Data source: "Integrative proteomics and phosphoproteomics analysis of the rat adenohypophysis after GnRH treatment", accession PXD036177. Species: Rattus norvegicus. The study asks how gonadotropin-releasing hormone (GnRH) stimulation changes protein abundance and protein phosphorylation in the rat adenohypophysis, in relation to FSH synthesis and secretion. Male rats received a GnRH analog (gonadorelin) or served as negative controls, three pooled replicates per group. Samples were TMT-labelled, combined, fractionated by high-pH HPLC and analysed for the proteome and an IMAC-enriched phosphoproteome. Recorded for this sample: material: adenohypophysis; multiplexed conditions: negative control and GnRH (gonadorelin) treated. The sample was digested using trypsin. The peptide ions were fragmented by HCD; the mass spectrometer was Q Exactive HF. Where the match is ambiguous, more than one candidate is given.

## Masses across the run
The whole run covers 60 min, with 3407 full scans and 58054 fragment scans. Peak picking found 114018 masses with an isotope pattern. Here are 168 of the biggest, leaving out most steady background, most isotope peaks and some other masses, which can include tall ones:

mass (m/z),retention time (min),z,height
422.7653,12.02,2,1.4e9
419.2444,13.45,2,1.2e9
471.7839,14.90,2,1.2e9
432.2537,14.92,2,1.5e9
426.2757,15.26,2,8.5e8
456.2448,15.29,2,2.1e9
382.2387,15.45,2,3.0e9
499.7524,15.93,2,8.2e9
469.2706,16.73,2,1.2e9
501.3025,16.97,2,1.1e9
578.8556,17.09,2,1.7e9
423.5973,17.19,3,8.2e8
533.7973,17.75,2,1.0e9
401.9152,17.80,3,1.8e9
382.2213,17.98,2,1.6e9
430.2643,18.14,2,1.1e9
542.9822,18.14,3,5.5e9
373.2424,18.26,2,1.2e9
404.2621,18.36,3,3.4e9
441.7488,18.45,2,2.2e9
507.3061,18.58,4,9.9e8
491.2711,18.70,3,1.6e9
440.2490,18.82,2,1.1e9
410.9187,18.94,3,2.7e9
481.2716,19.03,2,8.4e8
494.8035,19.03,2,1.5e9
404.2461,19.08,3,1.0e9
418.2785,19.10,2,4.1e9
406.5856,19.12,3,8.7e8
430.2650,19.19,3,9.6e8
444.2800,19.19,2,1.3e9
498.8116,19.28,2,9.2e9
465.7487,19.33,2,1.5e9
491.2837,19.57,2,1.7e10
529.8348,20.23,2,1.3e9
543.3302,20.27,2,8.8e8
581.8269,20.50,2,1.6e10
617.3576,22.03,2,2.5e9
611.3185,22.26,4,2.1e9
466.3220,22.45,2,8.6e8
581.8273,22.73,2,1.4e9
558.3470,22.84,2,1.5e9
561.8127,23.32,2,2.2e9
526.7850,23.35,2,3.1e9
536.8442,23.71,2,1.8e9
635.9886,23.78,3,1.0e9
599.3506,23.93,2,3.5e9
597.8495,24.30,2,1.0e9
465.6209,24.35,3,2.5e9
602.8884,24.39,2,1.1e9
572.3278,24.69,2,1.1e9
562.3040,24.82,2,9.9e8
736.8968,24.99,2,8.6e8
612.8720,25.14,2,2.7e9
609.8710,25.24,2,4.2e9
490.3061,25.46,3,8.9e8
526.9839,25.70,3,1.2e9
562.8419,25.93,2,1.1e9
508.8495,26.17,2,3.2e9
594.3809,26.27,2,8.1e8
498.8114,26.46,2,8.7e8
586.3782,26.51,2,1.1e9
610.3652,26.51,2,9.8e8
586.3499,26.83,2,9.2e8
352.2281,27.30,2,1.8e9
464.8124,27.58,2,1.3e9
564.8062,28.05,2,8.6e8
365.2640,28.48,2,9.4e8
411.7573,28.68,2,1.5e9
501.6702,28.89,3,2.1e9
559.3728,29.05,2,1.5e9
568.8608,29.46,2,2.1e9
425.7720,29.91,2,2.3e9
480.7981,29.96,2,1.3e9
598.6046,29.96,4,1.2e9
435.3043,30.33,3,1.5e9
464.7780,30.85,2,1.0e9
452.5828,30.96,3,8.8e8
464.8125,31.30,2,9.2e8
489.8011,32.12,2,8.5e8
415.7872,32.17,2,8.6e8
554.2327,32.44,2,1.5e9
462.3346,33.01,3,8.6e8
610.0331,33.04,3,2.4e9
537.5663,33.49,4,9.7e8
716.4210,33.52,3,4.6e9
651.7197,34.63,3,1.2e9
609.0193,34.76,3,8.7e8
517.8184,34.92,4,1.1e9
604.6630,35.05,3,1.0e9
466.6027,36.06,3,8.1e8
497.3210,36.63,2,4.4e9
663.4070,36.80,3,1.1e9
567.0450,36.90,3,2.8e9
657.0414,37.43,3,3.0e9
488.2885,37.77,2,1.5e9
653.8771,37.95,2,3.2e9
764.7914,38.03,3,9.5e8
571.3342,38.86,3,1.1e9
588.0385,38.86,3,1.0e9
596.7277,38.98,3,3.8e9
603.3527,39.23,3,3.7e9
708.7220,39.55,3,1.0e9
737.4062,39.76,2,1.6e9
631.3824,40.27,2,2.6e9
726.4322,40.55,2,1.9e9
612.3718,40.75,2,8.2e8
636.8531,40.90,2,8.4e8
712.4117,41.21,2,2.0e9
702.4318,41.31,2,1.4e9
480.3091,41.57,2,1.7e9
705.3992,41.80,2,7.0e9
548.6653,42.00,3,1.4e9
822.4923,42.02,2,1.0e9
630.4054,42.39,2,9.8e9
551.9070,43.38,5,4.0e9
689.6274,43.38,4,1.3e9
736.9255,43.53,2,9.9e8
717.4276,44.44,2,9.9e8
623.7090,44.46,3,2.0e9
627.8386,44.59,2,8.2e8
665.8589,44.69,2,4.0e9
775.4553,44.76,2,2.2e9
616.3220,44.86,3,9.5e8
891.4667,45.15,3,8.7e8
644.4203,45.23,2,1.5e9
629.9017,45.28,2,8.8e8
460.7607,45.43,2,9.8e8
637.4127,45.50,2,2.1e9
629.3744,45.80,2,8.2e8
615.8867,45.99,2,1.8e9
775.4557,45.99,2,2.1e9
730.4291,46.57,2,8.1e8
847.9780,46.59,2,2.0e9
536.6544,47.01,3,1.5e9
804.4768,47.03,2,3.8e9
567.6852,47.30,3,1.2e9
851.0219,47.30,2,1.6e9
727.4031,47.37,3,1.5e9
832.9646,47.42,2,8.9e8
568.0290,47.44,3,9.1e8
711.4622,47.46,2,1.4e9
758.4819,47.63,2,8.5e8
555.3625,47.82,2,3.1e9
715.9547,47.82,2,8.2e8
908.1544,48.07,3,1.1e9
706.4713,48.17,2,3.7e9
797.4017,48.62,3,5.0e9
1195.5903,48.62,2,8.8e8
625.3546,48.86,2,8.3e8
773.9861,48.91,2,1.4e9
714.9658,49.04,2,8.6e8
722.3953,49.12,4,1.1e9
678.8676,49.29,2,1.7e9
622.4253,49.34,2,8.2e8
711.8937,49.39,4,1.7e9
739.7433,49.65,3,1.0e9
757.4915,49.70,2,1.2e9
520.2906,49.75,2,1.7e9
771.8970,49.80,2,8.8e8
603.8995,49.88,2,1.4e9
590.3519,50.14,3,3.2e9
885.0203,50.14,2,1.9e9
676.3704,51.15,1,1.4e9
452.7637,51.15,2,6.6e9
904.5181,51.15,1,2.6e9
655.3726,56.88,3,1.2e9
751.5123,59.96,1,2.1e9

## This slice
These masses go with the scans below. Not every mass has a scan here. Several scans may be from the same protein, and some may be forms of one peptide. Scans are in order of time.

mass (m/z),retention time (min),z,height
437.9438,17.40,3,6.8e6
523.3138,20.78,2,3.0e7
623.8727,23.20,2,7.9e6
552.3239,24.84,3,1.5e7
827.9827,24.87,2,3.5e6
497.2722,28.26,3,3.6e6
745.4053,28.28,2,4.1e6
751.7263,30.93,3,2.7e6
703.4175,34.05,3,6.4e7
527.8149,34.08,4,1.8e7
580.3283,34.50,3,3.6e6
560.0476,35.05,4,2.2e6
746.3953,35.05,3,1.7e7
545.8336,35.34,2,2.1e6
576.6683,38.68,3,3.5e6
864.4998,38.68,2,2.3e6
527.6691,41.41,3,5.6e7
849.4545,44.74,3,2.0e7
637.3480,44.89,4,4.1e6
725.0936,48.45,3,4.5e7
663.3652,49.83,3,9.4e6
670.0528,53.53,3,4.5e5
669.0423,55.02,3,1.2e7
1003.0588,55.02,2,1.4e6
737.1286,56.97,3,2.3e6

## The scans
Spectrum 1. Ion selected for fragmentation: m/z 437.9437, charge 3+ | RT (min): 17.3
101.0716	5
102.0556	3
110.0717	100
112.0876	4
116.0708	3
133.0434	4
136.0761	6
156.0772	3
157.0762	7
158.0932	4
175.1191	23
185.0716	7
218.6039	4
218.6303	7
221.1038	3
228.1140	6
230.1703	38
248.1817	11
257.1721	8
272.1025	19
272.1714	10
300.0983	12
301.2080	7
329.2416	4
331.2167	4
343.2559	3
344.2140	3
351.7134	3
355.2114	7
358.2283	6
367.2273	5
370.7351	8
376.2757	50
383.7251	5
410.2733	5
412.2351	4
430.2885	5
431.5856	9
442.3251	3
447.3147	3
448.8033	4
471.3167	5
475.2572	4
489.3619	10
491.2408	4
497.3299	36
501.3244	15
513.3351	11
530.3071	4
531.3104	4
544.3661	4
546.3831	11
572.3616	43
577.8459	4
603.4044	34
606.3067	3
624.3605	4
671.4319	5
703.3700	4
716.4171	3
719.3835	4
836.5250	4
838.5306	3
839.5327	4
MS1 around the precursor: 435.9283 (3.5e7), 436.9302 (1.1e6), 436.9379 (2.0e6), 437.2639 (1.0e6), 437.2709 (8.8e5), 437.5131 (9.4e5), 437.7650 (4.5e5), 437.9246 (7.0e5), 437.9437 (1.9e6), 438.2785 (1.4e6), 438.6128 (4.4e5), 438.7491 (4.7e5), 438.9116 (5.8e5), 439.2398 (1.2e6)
Peaks accounted for:
y1 +K[TMT6plex]	376.2757
y2 +L	489.3619
y3 +G	546.3831
y4 +G	603.4044
y5 2+ +H	370.7351
b1 +[TMT6plex]-T	331.2167
b2 +V	430.2885
b3 +A	501.3244
b4 +A	572.3616
b5 2+ +H	355.2114
b6 2+ +G	383.7251
b7 2+ +G	412.2351
a4	544.3661
Imm-H	110.0717
whole tag	230.1703
Suggested sequence: [TMT6plex]-TVAAHGGLK[TMT6plex]
Probability: 99%

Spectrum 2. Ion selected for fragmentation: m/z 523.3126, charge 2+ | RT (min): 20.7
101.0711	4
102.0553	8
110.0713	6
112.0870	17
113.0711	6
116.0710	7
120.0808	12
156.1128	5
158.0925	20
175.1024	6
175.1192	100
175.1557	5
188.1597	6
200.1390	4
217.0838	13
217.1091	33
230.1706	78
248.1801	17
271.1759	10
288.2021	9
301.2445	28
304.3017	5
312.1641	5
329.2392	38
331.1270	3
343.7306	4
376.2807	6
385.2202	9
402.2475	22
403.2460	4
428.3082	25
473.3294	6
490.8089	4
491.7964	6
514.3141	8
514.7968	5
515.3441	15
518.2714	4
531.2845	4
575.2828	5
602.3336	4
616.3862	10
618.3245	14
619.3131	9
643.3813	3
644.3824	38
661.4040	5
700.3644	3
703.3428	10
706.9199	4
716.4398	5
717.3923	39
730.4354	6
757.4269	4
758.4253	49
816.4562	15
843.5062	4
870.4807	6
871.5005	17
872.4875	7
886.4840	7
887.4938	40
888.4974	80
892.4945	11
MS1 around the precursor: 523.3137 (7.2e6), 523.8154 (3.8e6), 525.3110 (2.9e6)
Peaks accounted for:
y1 +R	175.1192
y2 +L	288.2021
y3 +N	402.2475
y4 +E	531.2845
y5 +S	618.3245
y6 +V	717.3923
b1 +[TMT6plex]-V	329.2392
b2 +V	428.3082
b3 +S	515.3441
b4 +E	644.3824
b5 +N	758.4253
b6 +L	871.5005
y1-NH3	158.0925
y2-NH3	271.1759
y3-NH3	385.2202
y6-NH3	700.3644
a1	301.2445
a4	616.3862
a5	730.4354
precursor-H2O 2+	514.3141
precursor-NH3 2+	514.7968
int SE	217.0838
int SEN	331.1270
Imm-E	102.0553
Imm-R-NH3	112.0870
whole tag	230.1706
Suggested sequence: [TMT6plex]-VVSENLR
Probability: 99%
Likely co-fragmented peptide: [TMT6plex]-NC[Carbamidomethyl]AQFVTGSQAR/3 at m/z 523.27, with y5 518.2714, b3 575.2828, y6 619.3131, b4 703.3428

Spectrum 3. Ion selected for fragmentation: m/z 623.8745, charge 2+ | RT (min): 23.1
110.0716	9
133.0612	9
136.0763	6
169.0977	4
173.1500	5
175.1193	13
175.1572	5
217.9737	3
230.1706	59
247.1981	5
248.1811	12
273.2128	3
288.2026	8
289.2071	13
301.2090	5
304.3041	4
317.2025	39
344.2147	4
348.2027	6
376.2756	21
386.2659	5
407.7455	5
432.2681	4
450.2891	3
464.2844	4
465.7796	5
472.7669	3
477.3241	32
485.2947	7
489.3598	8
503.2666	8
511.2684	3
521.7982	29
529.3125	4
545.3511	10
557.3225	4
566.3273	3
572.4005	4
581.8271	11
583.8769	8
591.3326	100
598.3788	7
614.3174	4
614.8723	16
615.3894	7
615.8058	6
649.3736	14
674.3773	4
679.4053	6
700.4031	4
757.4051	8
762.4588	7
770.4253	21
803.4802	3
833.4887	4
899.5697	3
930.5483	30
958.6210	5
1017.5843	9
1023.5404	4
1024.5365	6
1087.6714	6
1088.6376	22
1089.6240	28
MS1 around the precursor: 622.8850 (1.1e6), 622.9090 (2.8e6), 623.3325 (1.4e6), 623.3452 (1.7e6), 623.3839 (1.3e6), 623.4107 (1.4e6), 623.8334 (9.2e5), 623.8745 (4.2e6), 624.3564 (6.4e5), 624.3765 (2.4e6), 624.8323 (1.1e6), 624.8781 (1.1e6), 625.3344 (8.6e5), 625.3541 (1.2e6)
Peaks accounted for:
y1 +K[TMT6plex]	376.2756
y2 +T	477.3241
y4 +GD	649.3736
y5 +L	762.4588
y6 +A	833.4887
y7 +P	930.5483
y7 2+	465.7796
b1 +[TMT6plex]-S	317.2025
b3 +PA	485.2947
b4 +L	598.3788
b6 +GD	770.4253
a1	289.2071
a2	386.2659
precursor-H2O 2+	614.8723
whole tag	230.1706
Suggested sequence: [TMT6plex]-SPALGDTK[TMT6plex]
Probability: 99%

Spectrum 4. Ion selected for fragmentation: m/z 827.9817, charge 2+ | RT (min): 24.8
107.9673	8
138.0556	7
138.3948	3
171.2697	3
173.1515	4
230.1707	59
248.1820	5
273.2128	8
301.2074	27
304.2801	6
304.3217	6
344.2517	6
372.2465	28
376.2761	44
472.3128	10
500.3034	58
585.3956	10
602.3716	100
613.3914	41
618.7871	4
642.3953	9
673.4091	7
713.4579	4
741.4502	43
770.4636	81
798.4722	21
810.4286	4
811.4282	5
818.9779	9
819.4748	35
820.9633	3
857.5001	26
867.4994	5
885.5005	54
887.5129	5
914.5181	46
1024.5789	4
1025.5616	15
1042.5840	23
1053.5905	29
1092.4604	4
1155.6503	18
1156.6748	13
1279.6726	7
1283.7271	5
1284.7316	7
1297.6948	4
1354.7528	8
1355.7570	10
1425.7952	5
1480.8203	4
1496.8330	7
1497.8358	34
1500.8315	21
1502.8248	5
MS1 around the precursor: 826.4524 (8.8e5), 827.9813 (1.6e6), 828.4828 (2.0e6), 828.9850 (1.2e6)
Peaks accounted for:
y1 +K[TMT6plex]	376.2761
y3 +PE	602.3716
y4 +A	673.4091
y5 +P	770.4636
y6 +S	857.5001
y7 +G	914.5181
y8 +Q	1042.5840
y9 +L	1155.6503
y10 +Q	1283.7271
y11 +A	1354.7528
b1 +[TMT6plex]-A	301.2074
b2 +A	372.2465
b3 +Q	500.3034
b4 +L	613.3914
b5 +Q	741.4502
b6 +G	798.4722
b7 +S	885.5005
b9 +PA	1053.5905
b11 +PE	1279.6726
y8-H2O	1024.5789
y8-NH3	1025.5616
b7-H2O	867.4994
a1	273.2128
a2	344.2517
a3	472.3128
a4	585.3956
precursor-H2O 2+	818.9779
precursor-NH3 2+	819.4748
whole tag	230.1707
y10 isotope	1284.7316
y11 isotope	1355.7570
Suggested sequence: [TMT6plex]-AAQLQGSPAPEK[TMT6plex]
Probability: 99%

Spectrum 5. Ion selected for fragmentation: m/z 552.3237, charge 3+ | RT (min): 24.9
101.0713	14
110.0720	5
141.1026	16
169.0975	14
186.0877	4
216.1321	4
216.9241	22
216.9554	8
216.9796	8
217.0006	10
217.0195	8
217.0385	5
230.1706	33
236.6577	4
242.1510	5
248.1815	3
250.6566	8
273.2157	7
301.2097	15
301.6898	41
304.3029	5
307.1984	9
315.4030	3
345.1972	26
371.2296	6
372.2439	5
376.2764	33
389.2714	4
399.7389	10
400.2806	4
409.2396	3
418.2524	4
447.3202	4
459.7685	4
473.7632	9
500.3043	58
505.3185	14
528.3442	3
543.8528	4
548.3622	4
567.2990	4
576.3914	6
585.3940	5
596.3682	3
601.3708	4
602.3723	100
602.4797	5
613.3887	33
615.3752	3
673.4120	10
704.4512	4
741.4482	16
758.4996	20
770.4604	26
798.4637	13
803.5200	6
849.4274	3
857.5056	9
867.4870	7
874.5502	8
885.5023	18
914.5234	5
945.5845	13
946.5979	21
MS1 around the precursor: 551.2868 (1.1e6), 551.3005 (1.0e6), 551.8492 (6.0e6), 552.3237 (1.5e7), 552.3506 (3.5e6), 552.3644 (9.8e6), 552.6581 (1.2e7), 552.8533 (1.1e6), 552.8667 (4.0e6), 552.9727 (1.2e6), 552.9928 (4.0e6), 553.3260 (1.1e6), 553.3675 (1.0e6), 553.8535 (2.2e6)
Same neutral mass as scan 4, at another charge and at about the same time. Recurring here: scan 4's b6, b7, y1, y3, y4, y5, y6 and y7.
Peaks accounted for:
y1 +K[TMT6plex]	376.2764
y2 +E	505.3185
y3 +P	602.3723
y3 2+	301.6898
y4 +A	673.4120
y5 +P	770.4604
y6 +S	857.5056
y7 +G	914.5234
b1 +[TMT6plex]-A	301.2097
b2 +A	372.2439
b3 +Q	500.3043
b4 +L	613.3887
b5 +Q	741.4482
b6 +G	798.4637
b7 +S	885.5023
b4-NH3	596.3682
b7-H2O	867.4870
a1	273.2157
a4	585.3940
int PA-CO	141.1026
int PA	169.0975
int QG	186.0877
int QL	242.1510
Imm-Q	101.0713
whole tag	230.1706
Suggested sequence: [TMT6plex]-AAQLQGSPAPEK[TMT6plex]
Probability: 99%

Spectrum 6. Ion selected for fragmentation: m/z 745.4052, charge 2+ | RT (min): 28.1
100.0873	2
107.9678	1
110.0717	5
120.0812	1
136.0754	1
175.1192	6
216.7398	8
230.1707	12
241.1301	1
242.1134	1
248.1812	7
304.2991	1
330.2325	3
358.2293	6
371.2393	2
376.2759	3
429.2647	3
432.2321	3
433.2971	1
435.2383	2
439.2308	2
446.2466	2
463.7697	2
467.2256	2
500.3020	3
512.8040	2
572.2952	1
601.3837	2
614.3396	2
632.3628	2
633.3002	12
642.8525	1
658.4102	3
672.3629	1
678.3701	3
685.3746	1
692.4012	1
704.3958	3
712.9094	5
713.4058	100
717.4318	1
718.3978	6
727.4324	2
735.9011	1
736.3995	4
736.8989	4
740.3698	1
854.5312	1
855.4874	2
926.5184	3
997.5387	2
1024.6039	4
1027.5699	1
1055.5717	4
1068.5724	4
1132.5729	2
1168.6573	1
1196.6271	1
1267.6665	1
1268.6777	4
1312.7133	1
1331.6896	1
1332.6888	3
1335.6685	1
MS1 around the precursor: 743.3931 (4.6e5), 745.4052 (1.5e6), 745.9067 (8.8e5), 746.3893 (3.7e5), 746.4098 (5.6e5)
Peaks accounted for:
y1 +R	175.1192
y3 +LM[Oxidation]	435.2383
y11	1132.5729
b1 +[TMT6plex]-Q	358.2293
b2 +A	429.2647
b3 +A	500.3020
b5 +GG	614.3396
b6 +L	727.4324
b7 +Q	855.4874
b8 +A	926.5184
b9 +E	1055.5717
b10 +L	1168.6573
y3-CH4SO	371.2393
y10-CH4SO	997.5387
y11-CH4SO	1068.5724
a1	330.2325
a9	1027.5699
precursor-CH4SO 2+	713.4058
precursor-H2O 2+	736.3995
precursor-NH3 2+	736.8989
whole tag	230.1707
Suggested sequence: [TMT6plex]-QAAGGLQAELM[Oxidation]R
Probability: 99%

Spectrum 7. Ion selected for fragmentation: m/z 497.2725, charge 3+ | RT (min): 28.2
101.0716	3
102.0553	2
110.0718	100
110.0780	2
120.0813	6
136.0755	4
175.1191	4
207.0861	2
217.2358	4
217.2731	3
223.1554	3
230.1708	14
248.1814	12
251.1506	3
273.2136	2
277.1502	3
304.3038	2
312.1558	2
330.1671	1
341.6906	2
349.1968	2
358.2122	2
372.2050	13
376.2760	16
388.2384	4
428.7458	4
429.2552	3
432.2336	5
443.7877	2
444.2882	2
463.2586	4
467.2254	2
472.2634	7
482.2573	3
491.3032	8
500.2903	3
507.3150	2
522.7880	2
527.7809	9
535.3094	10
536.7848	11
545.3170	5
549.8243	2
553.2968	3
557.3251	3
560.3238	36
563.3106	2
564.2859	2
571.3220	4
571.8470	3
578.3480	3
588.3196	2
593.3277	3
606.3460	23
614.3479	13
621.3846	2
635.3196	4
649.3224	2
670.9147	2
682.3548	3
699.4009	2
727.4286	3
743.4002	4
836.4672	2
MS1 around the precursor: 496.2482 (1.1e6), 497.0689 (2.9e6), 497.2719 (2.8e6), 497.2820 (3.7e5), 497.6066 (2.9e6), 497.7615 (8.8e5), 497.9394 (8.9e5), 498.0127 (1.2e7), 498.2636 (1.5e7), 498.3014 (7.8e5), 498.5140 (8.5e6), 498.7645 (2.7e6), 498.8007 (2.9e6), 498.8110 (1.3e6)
The same neutral mass as scan 6, in a different charge state and at about the same time. Recurring here: that scan's b5, b6 and y1.
Peaks accounted for:
y1 +R	175.1191
y4 +ELM[Oxidation]	564.2859
y5 +A	635.3196
b4	557.3251
b5 +G	614.3479
b6 +L	727.4286
y5-CH4SO	571.3220
Imm-Q	101.0716
Imm-E	102.0553
whole tag	230.1708
Suggested sequence: [TMT6plex]-QAAGGLQAELM[Oxidation]R
Probability: 90%

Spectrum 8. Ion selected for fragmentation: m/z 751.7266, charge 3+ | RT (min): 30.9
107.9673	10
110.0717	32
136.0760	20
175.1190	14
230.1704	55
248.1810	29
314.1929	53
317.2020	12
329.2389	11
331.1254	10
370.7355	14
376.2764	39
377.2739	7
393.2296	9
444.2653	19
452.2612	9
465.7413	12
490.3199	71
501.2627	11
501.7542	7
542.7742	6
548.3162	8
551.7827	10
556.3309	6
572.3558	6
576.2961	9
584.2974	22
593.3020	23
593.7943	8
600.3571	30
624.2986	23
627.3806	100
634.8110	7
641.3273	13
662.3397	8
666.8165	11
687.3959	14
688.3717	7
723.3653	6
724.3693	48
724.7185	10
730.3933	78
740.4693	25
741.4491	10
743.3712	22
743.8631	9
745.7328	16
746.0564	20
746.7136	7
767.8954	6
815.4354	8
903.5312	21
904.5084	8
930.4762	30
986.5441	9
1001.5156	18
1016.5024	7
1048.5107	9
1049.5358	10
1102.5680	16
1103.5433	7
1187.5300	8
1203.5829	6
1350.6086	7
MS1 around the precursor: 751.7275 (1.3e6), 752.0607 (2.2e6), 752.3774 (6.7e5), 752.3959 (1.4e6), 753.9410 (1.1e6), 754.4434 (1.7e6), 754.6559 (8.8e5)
Peaks accounted for:
y1 +K[TMT6plex]	376.2764
y2 +N	490.3199
y3 +H	627.3806
y3 2+	314.1929
y4 +I	740.4693
y4 2+	370.7355
y5 +Y	903.5312
y5 2+	452.2612
y9 2+	662.3397
b1 +[TMT6plex]-V	329.2389
b2 +D	444.2653
b4 +GV	600.3571
b5 +S	687.3959
b6 +Q	815.4354
b7 +D	930.4762
b8 +A	1001.5156
b9 +T	1102.5680
precursor-CH4SO 3+	730.3933
precursor-H2O 3+	745.7328
precursor-NH3 3+	746.0564
int SQD	331.1254
Imm-H	110.0717
Imm-Y	136.0760
whole tag	230.1704
Suggested sequence: [TMT6plex]-VDGVSQDATTM[Oxidation]YIHNK[TMT6plex]
Probability: 99%

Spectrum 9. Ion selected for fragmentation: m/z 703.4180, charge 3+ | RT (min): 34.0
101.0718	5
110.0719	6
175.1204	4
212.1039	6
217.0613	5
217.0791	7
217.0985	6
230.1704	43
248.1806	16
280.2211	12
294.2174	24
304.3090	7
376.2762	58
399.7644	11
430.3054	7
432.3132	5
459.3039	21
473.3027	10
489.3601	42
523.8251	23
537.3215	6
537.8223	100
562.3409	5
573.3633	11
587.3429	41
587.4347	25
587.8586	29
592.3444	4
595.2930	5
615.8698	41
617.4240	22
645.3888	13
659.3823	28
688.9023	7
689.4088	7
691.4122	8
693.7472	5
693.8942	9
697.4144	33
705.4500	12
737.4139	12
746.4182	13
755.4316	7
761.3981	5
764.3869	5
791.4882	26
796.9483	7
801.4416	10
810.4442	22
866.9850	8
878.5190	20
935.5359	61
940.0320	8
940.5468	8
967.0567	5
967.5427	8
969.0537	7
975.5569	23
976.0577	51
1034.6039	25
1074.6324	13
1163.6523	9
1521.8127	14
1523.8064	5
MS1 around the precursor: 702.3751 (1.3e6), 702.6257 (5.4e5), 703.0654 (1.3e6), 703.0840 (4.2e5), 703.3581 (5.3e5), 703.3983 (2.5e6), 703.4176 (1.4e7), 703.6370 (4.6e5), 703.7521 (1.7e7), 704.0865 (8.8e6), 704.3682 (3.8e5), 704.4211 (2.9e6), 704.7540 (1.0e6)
Peaks accounted for:
y1 +K[TMT6plex]	376.2762
y2 +L	489.3601
y3 +Q	617.4240
y5 +SS	791.4882
y6 +S	878.5190
y7 +G	935.5359
y8 +V	1034.6039
y9 +E	1163.6523
y12 +PNF	1521.8127
y12 2+	761.3981
b1 +[TMT6plex]-K[TMT6plex]	587.4347
b1 2+	294.2174
b3 2+ +PN	399.7644
b4 2+ +F	473.3027
b5 +E	1074.6324
b5 2+	537.8223
b7 2+ +VG	615.8698
b8 2+ +S	659.3823
b10 2+ +SS	746.4182
b11 2+ +Q	810.4442
b12 2+ +L	866.9850
b9-H2O 2+	693.8942
b10-H2O 2+	737.4139
b11-H2O 2+	801.4416
precursor-H2O 3+	697.4144
int PN	212.1039
Imm-Q	101.0718
whole tag	230.1704
Suggested sequence: [TMT6plex]-K[TMT6plex]PNFEVGSSSQLK[TMT6plex]
Probability: 99%

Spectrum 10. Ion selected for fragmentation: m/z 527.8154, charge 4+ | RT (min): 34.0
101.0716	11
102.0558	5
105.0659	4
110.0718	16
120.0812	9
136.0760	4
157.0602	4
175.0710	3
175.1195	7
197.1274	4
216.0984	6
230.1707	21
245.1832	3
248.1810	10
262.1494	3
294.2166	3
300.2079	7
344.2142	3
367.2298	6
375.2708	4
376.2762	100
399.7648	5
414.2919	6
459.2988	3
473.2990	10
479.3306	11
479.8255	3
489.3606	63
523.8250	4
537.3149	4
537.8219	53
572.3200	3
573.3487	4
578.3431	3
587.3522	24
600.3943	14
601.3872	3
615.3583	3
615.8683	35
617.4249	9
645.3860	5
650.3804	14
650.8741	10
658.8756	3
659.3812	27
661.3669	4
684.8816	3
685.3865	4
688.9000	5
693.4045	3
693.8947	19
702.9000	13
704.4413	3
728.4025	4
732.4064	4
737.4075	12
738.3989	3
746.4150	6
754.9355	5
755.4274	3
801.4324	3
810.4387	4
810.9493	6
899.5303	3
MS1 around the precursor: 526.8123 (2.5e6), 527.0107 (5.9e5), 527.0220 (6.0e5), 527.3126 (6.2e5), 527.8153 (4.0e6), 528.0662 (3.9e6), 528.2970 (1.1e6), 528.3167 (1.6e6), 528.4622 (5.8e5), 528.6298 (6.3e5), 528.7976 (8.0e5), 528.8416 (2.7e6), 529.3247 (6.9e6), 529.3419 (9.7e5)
The same neutral mass as scan 9, in a different charge state and at about the same time. Recurring here: that scan's b5 2+, b7 2+, b8 2+, b10 2+, b11 2+, y1, y2 and y3.
Peaks accounted for:
y1 +K[TMT6plex]	376.2762
y2 +L	489.3606
y2 2+	245.1832
y3 +Q	617.4249
y4 +S	704.4413
b1 2+ +[TMT6plex]-K[TMT6plex]	294.2166
b3 2+ +PN	399.7648
b4 2+ +F	473.2990
b5 2+ +E	537.8219
b6 2+ +V	587.3522
b7 2+ +G	615.8683
b8 2+ +S	659.3812
b9 2+ +S	702.9000
b10 2+ +S	746.4150
b11 2+ +Q	810.4387
y3-NH3	600.3943
y4-NH3 2+	344.2142
b6-H2O 2+	578.3431
b8-H2O 2+	650.3804
b8-NH3 2+	650.8741
b9-H2O 2+	693.8947
b10-H2O 2+	737.4075
b11-H2O 2+	801.4324
int SS-H2O	157.0602
int SS	175.0710
int SQ	216.0984
Imm-Q	101.0716
Imm-E	102.0558
Imm-F	120.0812
whole tag	230.1707
Suggested sequence: [TMT6plex]-K[TMT6plex]PNFEVGSSSQLK[TMT6plex]
Probability: 99%

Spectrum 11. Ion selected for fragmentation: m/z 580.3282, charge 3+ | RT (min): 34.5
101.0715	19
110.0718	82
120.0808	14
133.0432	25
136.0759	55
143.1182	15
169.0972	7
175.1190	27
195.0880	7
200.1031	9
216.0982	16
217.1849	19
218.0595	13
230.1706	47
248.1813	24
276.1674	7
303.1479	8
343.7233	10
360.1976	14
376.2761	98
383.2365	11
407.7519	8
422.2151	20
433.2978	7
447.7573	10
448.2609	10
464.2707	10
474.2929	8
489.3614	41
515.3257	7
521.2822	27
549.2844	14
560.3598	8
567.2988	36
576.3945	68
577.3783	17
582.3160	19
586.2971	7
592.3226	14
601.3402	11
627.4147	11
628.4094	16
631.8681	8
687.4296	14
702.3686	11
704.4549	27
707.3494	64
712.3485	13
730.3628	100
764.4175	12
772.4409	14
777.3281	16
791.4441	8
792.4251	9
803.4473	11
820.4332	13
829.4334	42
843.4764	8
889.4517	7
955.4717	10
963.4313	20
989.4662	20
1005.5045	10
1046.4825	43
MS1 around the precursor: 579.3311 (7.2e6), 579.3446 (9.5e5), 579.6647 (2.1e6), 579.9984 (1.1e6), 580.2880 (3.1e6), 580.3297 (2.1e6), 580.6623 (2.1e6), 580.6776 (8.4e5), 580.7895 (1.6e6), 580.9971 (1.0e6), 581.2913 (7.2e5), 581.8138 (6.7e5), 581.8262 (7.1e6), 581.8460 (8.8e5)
Peaks accounted for:
y1 +K[TMT6plex]	376.2761
y2 +L	489.3614
y3 +S	576.3945
y4 +Q	704.4549
b2 +HG	195.0880
b5 +GGI	422.2151
b6 +V	521.2822
b7 +A	592.3226
b8 +D	707.3494
b9 +L	820.4332
y4-NH3	687.4296
y4-H2O 2+	343.7233
y5-H2O 2+	407.7519
y9-NH3 2+	601.3402
b10-H2O	889.4517
Imm-Q	101.0715
Imm-H	110.0718
whole tag	230.1706
Suggested sequence: HGGGIVADLSQQSLK[TMT6plex]
Probability: 99%

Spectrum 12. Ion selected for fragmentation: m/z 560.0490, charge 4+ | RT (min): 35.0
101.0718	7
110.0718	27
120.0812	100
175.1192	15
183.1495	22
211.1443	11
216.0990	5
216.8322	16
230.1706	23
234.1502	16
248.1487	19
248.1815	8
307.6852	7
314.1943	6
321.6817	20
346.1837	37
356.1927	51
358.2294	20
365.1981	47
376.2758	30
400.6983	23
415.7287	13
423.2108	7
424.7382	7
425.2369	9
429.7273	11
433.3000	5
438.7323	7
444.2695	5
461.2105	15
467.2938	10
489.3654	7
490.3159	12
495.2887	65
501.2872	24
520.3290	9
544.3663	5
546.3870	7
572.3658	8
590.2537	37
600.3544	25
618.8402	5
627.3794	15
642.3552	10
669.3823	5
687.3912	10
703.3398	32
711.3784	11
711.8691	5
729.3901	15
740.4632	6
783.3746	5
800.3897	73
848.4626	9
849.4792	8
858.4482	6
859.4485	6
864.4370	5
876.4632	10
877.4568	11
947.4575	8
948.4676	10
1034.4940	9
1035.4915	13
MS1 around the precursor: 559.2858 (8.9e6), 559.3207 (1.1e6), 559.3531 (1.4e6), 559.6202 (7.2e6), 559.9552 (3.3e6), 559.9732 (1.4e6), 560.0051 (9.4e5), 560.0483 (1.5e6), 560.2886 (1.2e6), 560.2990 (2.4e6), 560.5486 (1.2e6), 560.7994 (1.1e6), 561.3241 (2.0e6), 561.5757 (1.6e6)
Against scan 8, this peptide measures about 15.99 Da lighter. Recurring here: that scan's b2, b4, b5, y1, y2, y3, y3 2+ and y4.
Peaks accounted for:
y1 +K[TMT6plex]	376.2758
y2 +N	490.3159
y3 +H	627.3794
y3 2+	314.1943
y4 +I	740.4632
y8 2+	618.8402
y10 2+ +DA	711.8691
b2 +[TMT6plex]-VD	444.2695
b3 +G	501.2872
b4 +V	600.3544
b5 +S	687.3912
b5-H2O	669.3823
a4	572.3658
Imm-Q	101.0718
Imm-H	110.0718
whole tag	230.1706
Suggested sequence: [TMT6plex]-VDGVSQDATTMYIHNK[TMT6plex]
Probability: 99%
Likely co-fragmented peptide: [TMT6plex]-QHFSFPLEDGNR/3 at m/z 559.29, with y1 175.1192, y3 346.1837, y4 461.2105, b2 495.2887, y5 590.2537, b3 642.3552, y6 703.3398, b4 729.3901, y7 800.3897, b5 876.4632, y8 947.4575, y9 1034.4940

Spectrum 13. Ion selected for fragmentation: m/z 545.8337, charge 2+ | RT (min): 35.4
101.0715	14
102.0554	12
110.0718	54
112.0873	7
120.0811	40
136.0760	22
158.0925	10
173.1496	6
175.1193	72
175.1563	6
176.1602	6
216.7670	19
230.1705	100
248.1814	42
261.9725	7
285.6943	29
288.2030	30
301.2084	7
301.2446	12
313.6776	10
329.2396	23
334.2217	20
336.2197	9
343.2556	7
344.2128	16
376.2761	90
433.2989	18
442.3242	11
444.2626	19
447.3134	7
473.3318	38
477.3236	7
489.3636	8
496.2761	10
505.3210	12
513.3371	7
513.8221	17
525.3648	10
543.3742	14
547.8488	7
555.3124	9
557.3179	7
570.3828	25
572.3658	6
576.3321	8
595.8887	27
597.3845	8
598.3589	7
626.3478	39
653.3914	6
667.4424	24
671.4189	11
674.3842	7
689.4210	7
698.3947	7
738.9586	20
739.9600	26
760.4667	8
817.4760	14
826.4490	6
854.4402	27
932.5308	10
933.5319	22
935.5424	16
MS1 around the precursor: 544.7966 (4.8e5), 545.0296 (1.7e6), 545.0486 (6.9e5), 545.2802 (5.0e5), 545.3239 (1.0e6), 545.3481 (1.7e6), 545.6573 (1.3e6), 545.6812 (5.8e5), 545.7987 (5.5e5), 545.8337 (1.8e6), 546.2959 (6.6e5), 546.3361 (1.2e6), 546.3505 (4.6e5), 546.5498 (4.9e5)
Peaks accounted for:
y1 +R	175.1193
b1 +[TMT6plex]-A	301.2084
b3 +QF	576.3321
b4 +L	689.4210
b5 +A	760.4667
b6 +G	817.4760
y1-NH3	158.0925
b4-H2O	671.4189
Imm-Q	101.0715
Imm-R-NH3	112.0873
Imm-F	120.0811
whole tag	230.1705
Suggested sequence: [TMT6plex]-AQFLAGVR
Probability: 90%
Likely co-fragmented peptide: [TMT6plex]-NPNAPMLPPPK[TMT6plex]/3 at m/z 545.32, with y1 376.2761, y2 473.3318, b3 555.3124, y3 570.3828, b4 626.3478, b6 854.4402

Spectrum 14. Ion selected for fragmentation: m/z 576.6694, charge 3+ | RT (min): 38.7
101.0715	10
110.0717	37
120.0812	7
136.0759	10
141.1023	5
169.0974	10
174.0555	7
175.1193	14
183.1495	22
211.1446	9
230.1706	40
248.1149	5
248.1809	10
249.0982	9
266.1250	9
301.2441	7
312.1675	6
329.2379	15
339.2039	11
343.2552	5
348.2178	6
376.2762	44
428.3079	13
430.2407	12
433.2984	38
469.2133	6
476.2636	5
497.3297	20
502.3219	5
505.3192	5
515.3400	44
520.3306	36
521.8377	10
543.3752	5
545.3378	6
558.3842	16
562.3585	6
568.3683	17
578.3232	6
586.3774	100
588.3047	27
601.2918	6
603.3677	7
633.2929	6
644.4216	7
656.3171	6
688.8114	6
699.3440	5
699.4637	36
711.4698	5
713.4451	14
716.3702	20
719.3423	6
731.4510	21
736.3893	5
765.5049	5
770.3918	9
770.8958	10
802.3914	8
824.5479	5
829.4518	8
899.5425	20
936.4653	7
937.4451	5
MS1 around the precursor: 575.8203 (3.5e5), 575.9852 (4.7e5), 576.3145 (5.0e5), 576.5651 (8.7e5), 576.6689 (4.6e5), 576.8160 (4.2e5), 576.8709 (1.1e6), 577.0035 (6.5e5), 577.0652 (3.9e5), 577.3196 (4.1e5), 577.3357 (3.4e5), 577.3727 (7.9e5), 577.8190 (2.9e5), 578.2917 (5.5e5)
Peaks accounted for:
y1 +R	175.1193
y4 +PAS	430.2407
y6 +GT	588.3047
y7 +Q	716.3702
y8 +L	829.4518
b1 +[TMT6plex]-L	343.2552
b3 +LS	543.3752
b4 +T	644.4216
b5 +S	731.4510
b7 +PA	899.5425
y7-NH3	699.3440
b5-H2O	713.4451
Imm-Q	101.0715
whole tag	230.1706
Suggested sequence: [TMT6plex]-LLSTSPALQGTPASR
Probability: 99%

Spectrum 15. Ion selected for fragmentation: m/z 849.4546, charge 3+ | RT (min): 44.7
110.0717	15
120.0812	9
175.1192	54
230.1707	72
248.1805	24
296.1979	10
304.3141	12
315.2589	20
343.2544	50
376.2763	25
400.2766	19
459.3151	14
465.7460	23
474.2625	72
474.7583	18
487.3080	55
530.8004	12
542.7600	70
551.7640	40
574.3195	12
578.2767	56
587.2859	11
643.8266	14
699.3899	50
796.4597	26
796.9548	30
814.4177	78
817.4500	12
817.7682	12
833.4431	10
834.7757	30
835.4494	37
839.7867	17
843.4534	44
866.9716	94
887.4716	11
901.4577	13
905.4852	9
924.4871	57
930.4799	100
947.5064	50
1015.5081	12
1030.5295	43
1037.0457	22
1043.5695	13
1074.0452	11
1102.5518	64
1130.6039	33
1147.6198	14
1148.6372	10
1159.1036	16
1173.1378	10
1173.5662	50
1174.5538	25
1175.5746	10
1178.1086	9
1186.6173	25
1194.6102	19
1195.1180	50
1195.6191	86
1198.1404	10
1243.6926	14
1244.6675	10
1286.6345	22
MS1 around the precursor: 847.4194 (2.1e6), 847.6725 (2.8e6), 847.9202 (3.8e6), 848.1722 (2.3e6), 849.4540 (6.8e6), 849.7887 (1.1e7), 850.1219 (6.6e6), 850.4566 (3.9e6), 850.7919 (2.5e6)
Peaks accounted for:
y1 +R	175.1192
y4 +PTT	474.2625
y8	947.5064
y9 2+ +L	530.8004
y10 +S	1147.6198
y10 2+	574.3195
y16 2+	866.9716
y17 2+ +D	924.4871
y19 2+ +PD	1030.5295
y20 2+ +S	1074.0452
y21 2+ +G	1102.5518
b1 +[TMT6plex]-L	343.2544
b2 +G	400.2766
b3 +S	487.3080
b5 +PD	699.3899
b6 +D	814.4177
b7 +S	901.4577
b10 +NSA	1173.5662
b11 +L	1286.6345
b18 2+	1037.0457
b21 2+ +PTT	1186.6173
y8-NH3	930.4799
y8-NH3 2+	465.7460
y9-NH3	1043.5695
y10-NH3	1130.6039
y11-NH3	1243.6926
b21-NH3 2+	1178.1086
a1	315.2589
a3	459.3151
precursor-H2O 3+	843.4534
whole tag	230.1707
Suggested sequence: [TMT6plex]-LGSPDDSNSALLSLPGYRPTTR
Probability: 99%

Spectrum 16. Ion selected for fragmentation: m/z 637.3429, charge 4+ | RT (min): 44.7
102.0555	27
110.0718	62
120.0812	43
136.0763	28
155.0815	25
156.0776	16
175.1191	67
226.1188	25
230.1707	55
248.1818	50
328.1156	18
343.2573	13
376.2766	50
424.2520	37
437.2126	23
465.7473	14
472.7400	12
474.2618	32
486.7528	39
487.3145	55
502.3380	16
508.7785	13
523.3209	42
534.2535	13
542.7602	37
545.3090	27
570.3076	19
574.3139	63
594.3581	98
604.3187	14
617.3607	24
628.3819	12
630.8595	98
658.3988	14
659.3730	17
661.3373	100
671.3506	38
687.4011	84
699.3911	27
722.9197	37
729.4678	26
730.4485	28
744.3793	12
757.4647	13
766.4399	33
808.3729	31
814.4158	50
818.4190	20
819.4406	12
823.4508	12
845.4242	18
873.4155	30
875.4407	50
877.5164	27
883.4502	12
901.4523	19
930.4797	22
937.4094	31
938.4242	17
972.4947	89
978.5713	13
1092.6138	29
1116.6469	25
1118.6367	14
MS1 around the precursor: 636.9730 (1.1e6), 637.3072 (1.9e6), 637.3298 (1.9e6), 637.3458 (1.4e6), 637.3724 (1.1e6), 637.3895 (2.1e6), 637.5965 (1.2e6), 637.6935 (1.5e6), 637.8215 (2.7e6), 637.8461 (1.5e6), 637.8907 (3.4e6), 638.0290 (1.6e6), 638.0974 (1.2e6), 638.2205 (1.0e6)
Same neutral mass as scan 15, at another charge and at about the same time. Recurring here: scan 15's b1, b3, b5, b6, b7, y1, y4 and y10 2+.
Peaks accounted for:
y1 +R	175.1191
y4 +PTT	474.2618
y10 2+	574.3139
y11 2+ +L	630.8595
y12 2+ +L	687.4011
y13 2+ +A	722.9197
y14 2+ +S	766.4399
y15 2+ +N	823.4508
b1 +[TMT6plex]-L	343.2573
b3 +GS	487.3145
b5 +PD	699.3911
b6 +D	814.4158
b7 +S	901.4523
y8-NH3	930.4797
y8-NH3 2+	465.7473
b7-H2O	883.4502
int PDD	328.1156
Imm-Y	136.0763
whole tag	230.1707
Suggested sequence: [TMT6plex]-LGSPDDSNSALLSLPGYRPTTR
Probability: 99%

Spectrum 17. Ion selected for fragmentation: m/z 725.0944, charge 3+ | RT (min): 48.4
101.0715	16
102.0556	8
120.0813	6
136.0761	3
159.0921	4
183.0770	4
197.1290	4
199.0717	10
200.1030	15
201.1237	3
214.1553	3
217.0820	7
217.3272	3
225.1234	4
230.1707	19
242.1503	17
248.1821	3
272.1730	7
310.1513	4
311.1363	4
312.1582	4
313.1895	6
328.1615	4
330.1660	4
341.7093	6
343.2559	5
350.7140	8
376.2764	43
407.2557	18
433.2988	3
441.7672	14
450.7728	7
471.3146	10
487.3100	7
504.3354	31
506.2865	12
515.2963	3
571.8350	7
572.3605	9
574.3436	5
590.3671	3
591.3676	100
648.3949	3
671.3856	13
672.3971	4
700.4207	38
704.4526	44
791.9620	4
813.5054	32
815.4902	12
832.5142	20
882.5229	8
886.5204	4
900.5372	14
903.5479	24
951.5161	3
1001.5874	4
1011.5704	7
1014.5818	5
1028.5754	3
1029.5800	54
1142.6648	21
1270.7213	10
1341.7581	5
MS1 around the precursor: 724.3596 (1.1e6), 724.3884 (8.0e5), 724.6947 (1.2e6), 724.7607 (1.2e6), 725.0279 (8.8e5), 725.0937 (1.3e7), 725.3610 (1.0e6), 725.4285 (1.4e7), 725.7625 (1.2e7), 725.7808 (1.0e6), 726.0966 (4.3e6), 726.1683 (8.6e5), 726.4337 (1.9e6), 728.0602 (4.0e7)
Peaks accounted for:
y1 +K[TMT6plex]	376.2764
y2 +Q	504.3354
y3 +S	591.3676
y4 +L	704.4526
y5 +Q	832.5142
y6 +A	903.5479
b1 +[TMT6plex]-L	343.2559
b2 +Q	471.3146
b3 +T	572.3605
b4 +Q	700.4207
b5 +L	813.5054
b6 +S	900.5372
b7 +E	1029.5800
b8 +L	1142.6648
b9 +Q	1270.7213
b10 +A	1341.7581
y2-NH3	487.3100
y3-NH3	574.3436
y5-NH3	815.4902
y6-NH3	886.5204
y7-NH3	1014.5818
b6-H2O	882.5229
b7-H2O	1011.5704
a7	1001.5874
int SE-H2O	199.0717
int QA	200.1030
int LS	201.1237
int QL-CO	214.1553
int SE	217.0820
int QL	242.1503
int LSE-H2O	312.1582
int LQA	313.1895
int QAQ	328.1615
int LSE	330.1660
Imm-Q	101.0715
Imm-E	102.0556
whole tag	230.1707
Suggested sequence: [TMT6plex]-LQTQLSELQAQLSQK[TMT6plex]
Probability: 99%

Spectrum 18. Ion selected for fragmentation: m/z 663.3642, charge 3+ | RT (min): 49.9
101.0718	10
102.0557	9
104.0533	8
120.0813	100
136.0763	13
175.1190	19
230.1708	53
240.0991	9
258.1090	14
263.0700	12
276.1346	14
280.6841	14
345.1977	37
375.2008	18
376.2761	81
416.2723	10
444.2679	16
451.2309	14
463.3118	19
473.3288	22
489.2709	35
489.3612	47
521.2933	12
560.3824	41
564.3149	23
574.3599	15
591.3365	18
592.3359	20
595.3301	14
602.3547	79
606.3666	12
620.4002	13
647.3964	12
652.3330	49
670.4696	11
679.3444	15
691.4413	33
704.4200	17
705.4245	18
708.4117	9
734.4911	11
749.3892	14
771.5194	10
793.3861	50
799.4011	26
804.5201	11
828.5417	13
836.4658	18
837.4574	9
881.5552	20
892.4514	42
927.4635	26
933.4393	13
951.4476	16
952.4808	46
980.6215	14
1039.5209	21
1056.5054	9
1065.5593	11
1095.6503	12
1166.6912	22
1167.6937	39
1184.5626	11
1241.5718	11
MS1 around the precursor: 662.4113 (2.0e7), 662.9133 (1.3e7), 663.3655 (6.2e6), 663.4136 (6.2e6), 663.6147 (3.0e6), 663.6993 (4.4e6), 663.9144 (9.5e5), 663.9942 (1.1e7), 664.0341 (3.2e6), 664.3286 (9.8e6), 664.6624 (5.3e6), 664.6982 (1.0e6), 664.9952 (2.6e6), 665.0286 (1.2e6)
Peaks accounted for:
y1 +K[TMT6plex]	376.2761
y2 +L	489.3612
y4 +MA	691.4413
y5 +L	804.5201
b3 +[TMT6plex]-YGA	521.2933
b4 +M	652.3330
b5 +F	799.4011
b6 +Q	927.4635
b7 +E	1056.5054
b8 +Q	1184.5626
Imm-Q	101.0718
Imm-E	102.0557
Imm-M	104.0533
Imm-F	120.0813
Imm-Y	136.0763
whole tag	230.1708
Suggested sequence: [TMT6plex]-YGAMFQEQLMALK[TMT6plex]
Probability: 98%
Likely co-fragmented peptide: [TMT6plex]-TTYLEDLPPLPEYELSPSK[TMT6plex]/4 at m/z 663.36, with y2 463.3118, b3 595.3301, y4 647.3964, b4 708.4117, b5 837.4574, b6 952.4808

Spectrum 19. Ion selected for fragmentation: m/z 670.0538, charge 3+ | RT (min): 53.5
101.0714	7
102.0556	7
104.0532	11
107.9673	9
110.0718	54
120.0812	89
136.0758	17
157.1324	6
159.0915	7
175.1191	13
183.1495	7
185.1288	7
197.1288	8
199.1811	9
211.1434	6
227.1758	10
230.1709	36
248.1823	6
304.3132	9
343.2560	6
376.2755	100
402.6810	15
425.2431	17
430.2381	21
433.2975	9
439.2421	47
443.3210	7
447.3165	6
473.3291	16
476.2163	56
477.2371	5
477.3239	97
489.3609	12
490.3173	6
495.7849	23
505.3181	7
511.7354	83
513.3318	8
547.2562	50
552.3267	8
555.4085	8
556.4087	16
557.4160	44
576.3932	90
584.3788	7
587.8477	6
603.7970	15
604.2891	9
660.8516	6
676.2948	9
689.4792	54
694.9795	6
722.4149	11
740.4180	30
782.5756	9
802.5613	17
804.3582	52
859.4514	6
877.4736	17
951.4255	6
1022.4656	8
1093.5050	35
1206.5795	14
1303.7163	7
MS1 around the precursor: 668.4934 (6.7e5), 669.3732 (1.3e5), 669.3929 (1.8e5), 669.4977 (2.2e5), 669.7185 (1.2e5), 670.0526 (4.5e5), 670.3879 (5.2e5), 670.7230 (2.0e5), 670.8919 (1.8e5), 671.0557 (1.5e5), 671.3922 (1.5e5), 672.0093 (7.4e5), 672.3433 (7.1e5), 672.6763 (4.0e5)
Peaks accounted for:
y1 +K[TMT6plex]	376.2755
y2 +T	477.3239
y3 +V	576.3932
y4 +L	689.4792
y5 +L	802.5613
b3 +[TMT6plex]-N[Deamidated]DS	547.2562
b4 +E	676.2948
b5 +Q	804.3582
b6 +F	951.4255
b7 +A	1022.4656
b8 +A	1093.5050
b9 +L	1206.5795
int AL-CO	157.1324
int AL	185.1288
int LL-CO	199.1811
int LL	227.1758
int EQFA	476.2163
Imm-Q	101.0714
Imm-E	102.0556
Imm-F	120.0812
whole tag	230.1709
Suggested sequence: [TMT6plex]-N[Deamidated]DSEQFAALLLVTK[TMT6plex]
Probability: 95%

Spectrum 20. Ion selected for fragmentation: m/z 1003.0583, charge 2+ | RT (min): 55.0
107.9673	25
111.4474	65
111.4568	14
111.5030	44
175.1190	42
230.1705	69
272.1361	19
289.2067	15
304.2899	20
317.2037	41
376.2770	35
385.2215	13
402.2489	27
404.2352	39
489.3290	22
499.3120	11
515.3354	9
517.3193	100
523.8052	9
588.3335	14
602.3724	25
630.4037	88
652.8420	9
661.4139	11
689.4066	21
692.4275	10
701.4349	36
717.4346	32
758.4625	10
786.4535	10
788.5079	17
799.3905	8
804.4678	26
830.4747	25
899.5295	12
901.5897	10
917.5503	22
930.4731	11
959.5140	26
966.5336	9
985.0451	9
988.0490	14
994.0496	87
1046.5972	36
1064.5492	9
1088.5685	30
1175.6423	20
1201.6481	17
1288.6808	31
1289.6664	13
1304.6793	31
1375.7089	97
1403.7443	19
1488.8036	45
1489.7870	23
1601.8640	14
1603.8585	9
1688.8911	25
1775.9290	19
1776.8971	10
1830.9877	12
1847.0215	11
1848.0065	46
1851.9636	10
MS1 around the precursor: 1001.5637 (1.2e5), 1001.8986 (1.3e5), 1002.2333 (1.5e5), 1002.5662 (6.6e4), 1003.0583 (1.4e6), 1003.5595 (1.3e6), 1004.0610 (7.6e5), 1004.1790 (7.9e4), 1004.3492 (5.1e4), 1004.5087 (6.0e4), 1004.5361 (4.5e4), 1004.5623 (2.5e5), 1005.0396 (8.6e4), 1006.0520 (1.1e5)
Peaks accounted for:
y1 +R	175.1190
y3 +LN	402.2489
y4 +I	515.3354
y5 +S	602.3724
y6 +V	701.4349
y7 +E	830.4747
y8 +E	959.5140
y9 +E	1088.5685
y10 +L	1201.6481
y11 +S	1288.6808
y12 +S	1375.7089
y13 +I	1488.8036
y14 +L	1601.8640
y15 +S	1688.8911
b1 +[TMT6plex]-S	317.2037
b2 +S	404.2352
b3 +L	517.3193
b4 +I	630.4037
b5 +S	717.4346
b6 +S	804.4678
b7 +L	917.5503
b8 +E	1046.5972
b9 +E	1175.6423
b10 +E	1304.6793
b11 +V	1403.7443
b13 +SI	1603.8585
b15 +LN	1830.9877
y2-NH3	272.1361
y3-NH3	385.2215
b3-H2O	499.3120
b6-H2O	786.4535
b7-H2O	899.5295
a1	289.2067
a3	489.3290
precursor-H2O 2+	994.0496
whole tag	230.1705
Suggested sequence: [TMT6plex]-SSLISSLEEEVSILNR
Probability: 99%

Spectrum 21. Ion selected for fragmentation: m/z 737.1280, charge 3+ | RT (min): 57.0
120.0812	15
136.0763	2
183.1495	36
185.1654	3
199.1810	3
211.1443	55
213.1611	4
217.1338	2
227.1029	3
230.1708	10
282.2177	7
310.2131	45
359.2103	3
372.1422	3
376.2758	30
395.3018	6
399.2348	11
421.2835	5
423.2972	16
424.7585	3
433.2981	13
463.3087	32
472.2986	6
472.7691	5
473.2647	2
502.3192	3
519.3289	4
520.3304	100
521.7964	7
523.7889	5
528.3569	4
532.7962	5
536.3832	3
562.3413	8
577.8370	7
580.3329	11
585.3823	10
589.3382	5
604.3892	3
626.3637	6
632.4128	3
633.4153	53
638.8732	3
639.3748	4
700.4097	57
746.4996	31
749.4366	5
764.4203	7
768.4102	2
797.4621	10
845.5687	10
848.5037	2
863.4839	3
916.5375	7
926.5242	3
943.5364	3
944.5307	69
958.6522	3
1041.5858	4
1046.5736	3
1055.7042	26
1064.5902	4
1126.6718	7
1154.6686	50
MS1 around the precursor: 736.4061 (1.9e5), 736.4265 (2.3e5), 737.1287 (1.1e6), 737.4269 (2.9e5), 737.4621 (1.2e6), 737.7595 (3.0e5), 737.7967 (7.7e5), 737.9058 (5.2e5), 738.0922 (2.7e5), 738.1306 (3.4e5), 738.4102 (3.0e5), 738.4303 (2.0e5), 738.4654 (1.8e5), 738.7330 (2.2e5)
Peaks accounted for:
y1 +K[TMT6plex]	376.2758
y2 +S	463.3087
y3 +G	520.3304
y4 +I	633.4153
y5 +I	746.4996
y6 +V	845.5687
y7 +L	958.6522
y8 +P	1055.7042
y8 2+	528.3569
b1 +[TMT6plex]-E	359.2103
b2 +L	472.2986
b3 +I	585.3823
b4 +D	700.4097
b5 +P	797.4621
b6 +F	944.5307
b7 +P	1041.5858
b8 +I	1154.6686
y3-H2O	502.3192
b6-H2O	926.5242
a6	916.5375
a8	1126.6718
int PI-CO	183.1495
int LV-CO	185.1654
int PI	211.1443
int LV	213.1611
int PLV	310.2131
int PIPL	421.2835
int IPLV	423.2972
int PLVII	536.3832
Imm-F	120.0812
whole tag	230.1708
Suggested sequence: [TMT6plex]-ELIDPFPIPLVIIGSK[TMT6plex]
Probability: 99%

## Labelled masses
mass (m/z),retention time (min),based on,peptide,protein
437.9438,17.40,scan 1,[TMT6plex]-TVAAHGGLK[TMT6plex],Msh6
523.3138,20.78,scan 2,[TMT6plex]-VVSENLR,Numa1
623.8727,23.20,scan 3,[TMT6plex]-SPALGDTK[TMT6plex],Msh6
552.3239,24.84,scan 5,[TMT6plex]-AAQLQGSPAPEK[TMT6plex],Numa1
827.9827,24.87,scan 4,[TMT6plex]-AAQLQGSPAPEK[TMT6plex],Numa1
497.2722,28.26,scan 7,[TMT6plex]-QAAGGLQAELM[Oxidation]R,Numa1
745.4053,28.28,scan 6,[TMT6plex]-QAAGGLQAELM[Oxidation]R,Numa1
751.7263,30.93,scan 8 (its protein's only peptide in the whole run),[TMT6plex]-VDGVSQDATTM[Oxidation]YIHNK[TMT6plex],Tmem181 (rests on one peptide)
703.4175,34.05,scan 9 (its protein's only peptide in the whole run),[TMT6plex]-K[TMT6plex]PNFEVGSSSQLK[TMT6plex],Ciapin1 (rests on one peptide)
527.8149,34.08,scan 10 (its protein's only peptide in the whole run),[TMT6plex]-K[TMT6plex]PNFEVGSSSQLK[TMT6plex],Ciapin1 (rests on one peptide)
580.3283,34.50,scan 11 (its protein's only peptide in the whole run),HGGGIVADLSQQSLK[TMT6plex],Ppp1r7 (rests on one peptide)
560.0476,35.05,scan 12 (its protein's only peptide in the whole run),[TMT6plex]-VDGVSQDATTMYIHNK[TMT6plex],Tmem181 (rests on one peptide)
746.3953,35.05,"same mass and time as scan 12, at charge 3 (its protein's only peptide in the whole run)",[TMT6plex]-VDGVSQDATTMYIHNK[TMT6plex],Tmem181 (rests on one peptide)
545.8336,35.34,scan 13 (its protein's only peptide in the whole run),[TMT6plex]-AQFLAGVR,Ache (rests on one peptide)
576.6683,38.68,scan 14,[TMT6plex]-LLSTSPALQGTPASR,Ncdn
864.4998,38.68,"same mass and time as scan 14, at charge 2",[TMT6plex]-LLSTSPALQGTPASR,Ncdn
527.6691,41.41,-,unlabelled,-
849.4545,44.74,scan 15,[TMT6plex]-LGSPDDSNSALLSLPGYRPTTR,Numa1
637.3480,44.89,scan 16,[TMT6plex]-LGSPDDSNSALLSLPGYRPTTR,Numa1
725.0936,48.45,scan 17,[TMT6plex]-LQTQLSELQAQLSQK[TMT6plex],Numa1
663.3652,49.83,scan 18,[TMT6plex]-YGAMFQEQLMALK[TMT6plex],Numa1
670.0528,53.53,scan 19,[TMT6plex]-N[Deamidated]DSEQFAALLLVTK[TMT6plex],Ncdn
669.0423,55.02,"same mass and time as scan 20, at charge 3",[TMT6plex]-SSLISSLEEEVSILNR,Numa1
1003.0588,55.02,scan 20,[TMT6plex]-SSLISSLEEEVSILNR,Numa1
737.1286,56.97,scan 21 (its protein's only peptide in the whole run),[TMT6plex]-ELIDPFPIPLVIIGSK[TMT6plex],Dync2li1 (rests on one peptide)

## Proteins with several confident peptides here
- Scans 1 and 3: 2 peptides of DNA mismatch repair protein (Msh6, D4A0U9). These scans cover residues 87-94 and 386-394 of its 1441 residues.
- Scans 2, 4, 5, 6, 7, 15, 16, 17, 18 and 20: 7 peptides of Nuclear mitotic apparatus protein 1 (Numa1, F1LW91). These scans cover residues 392-403, 821-833, 1218-1233, 1300-1306, 1384-1395, 1583-1597 and 1854-1875 of its 2106 residues.
- Scans 14 and 19: 2 peptides of Neurochondrin (Ncdn, O35095). These scans cover residues 48-61 and 579-593 of its 729 residues.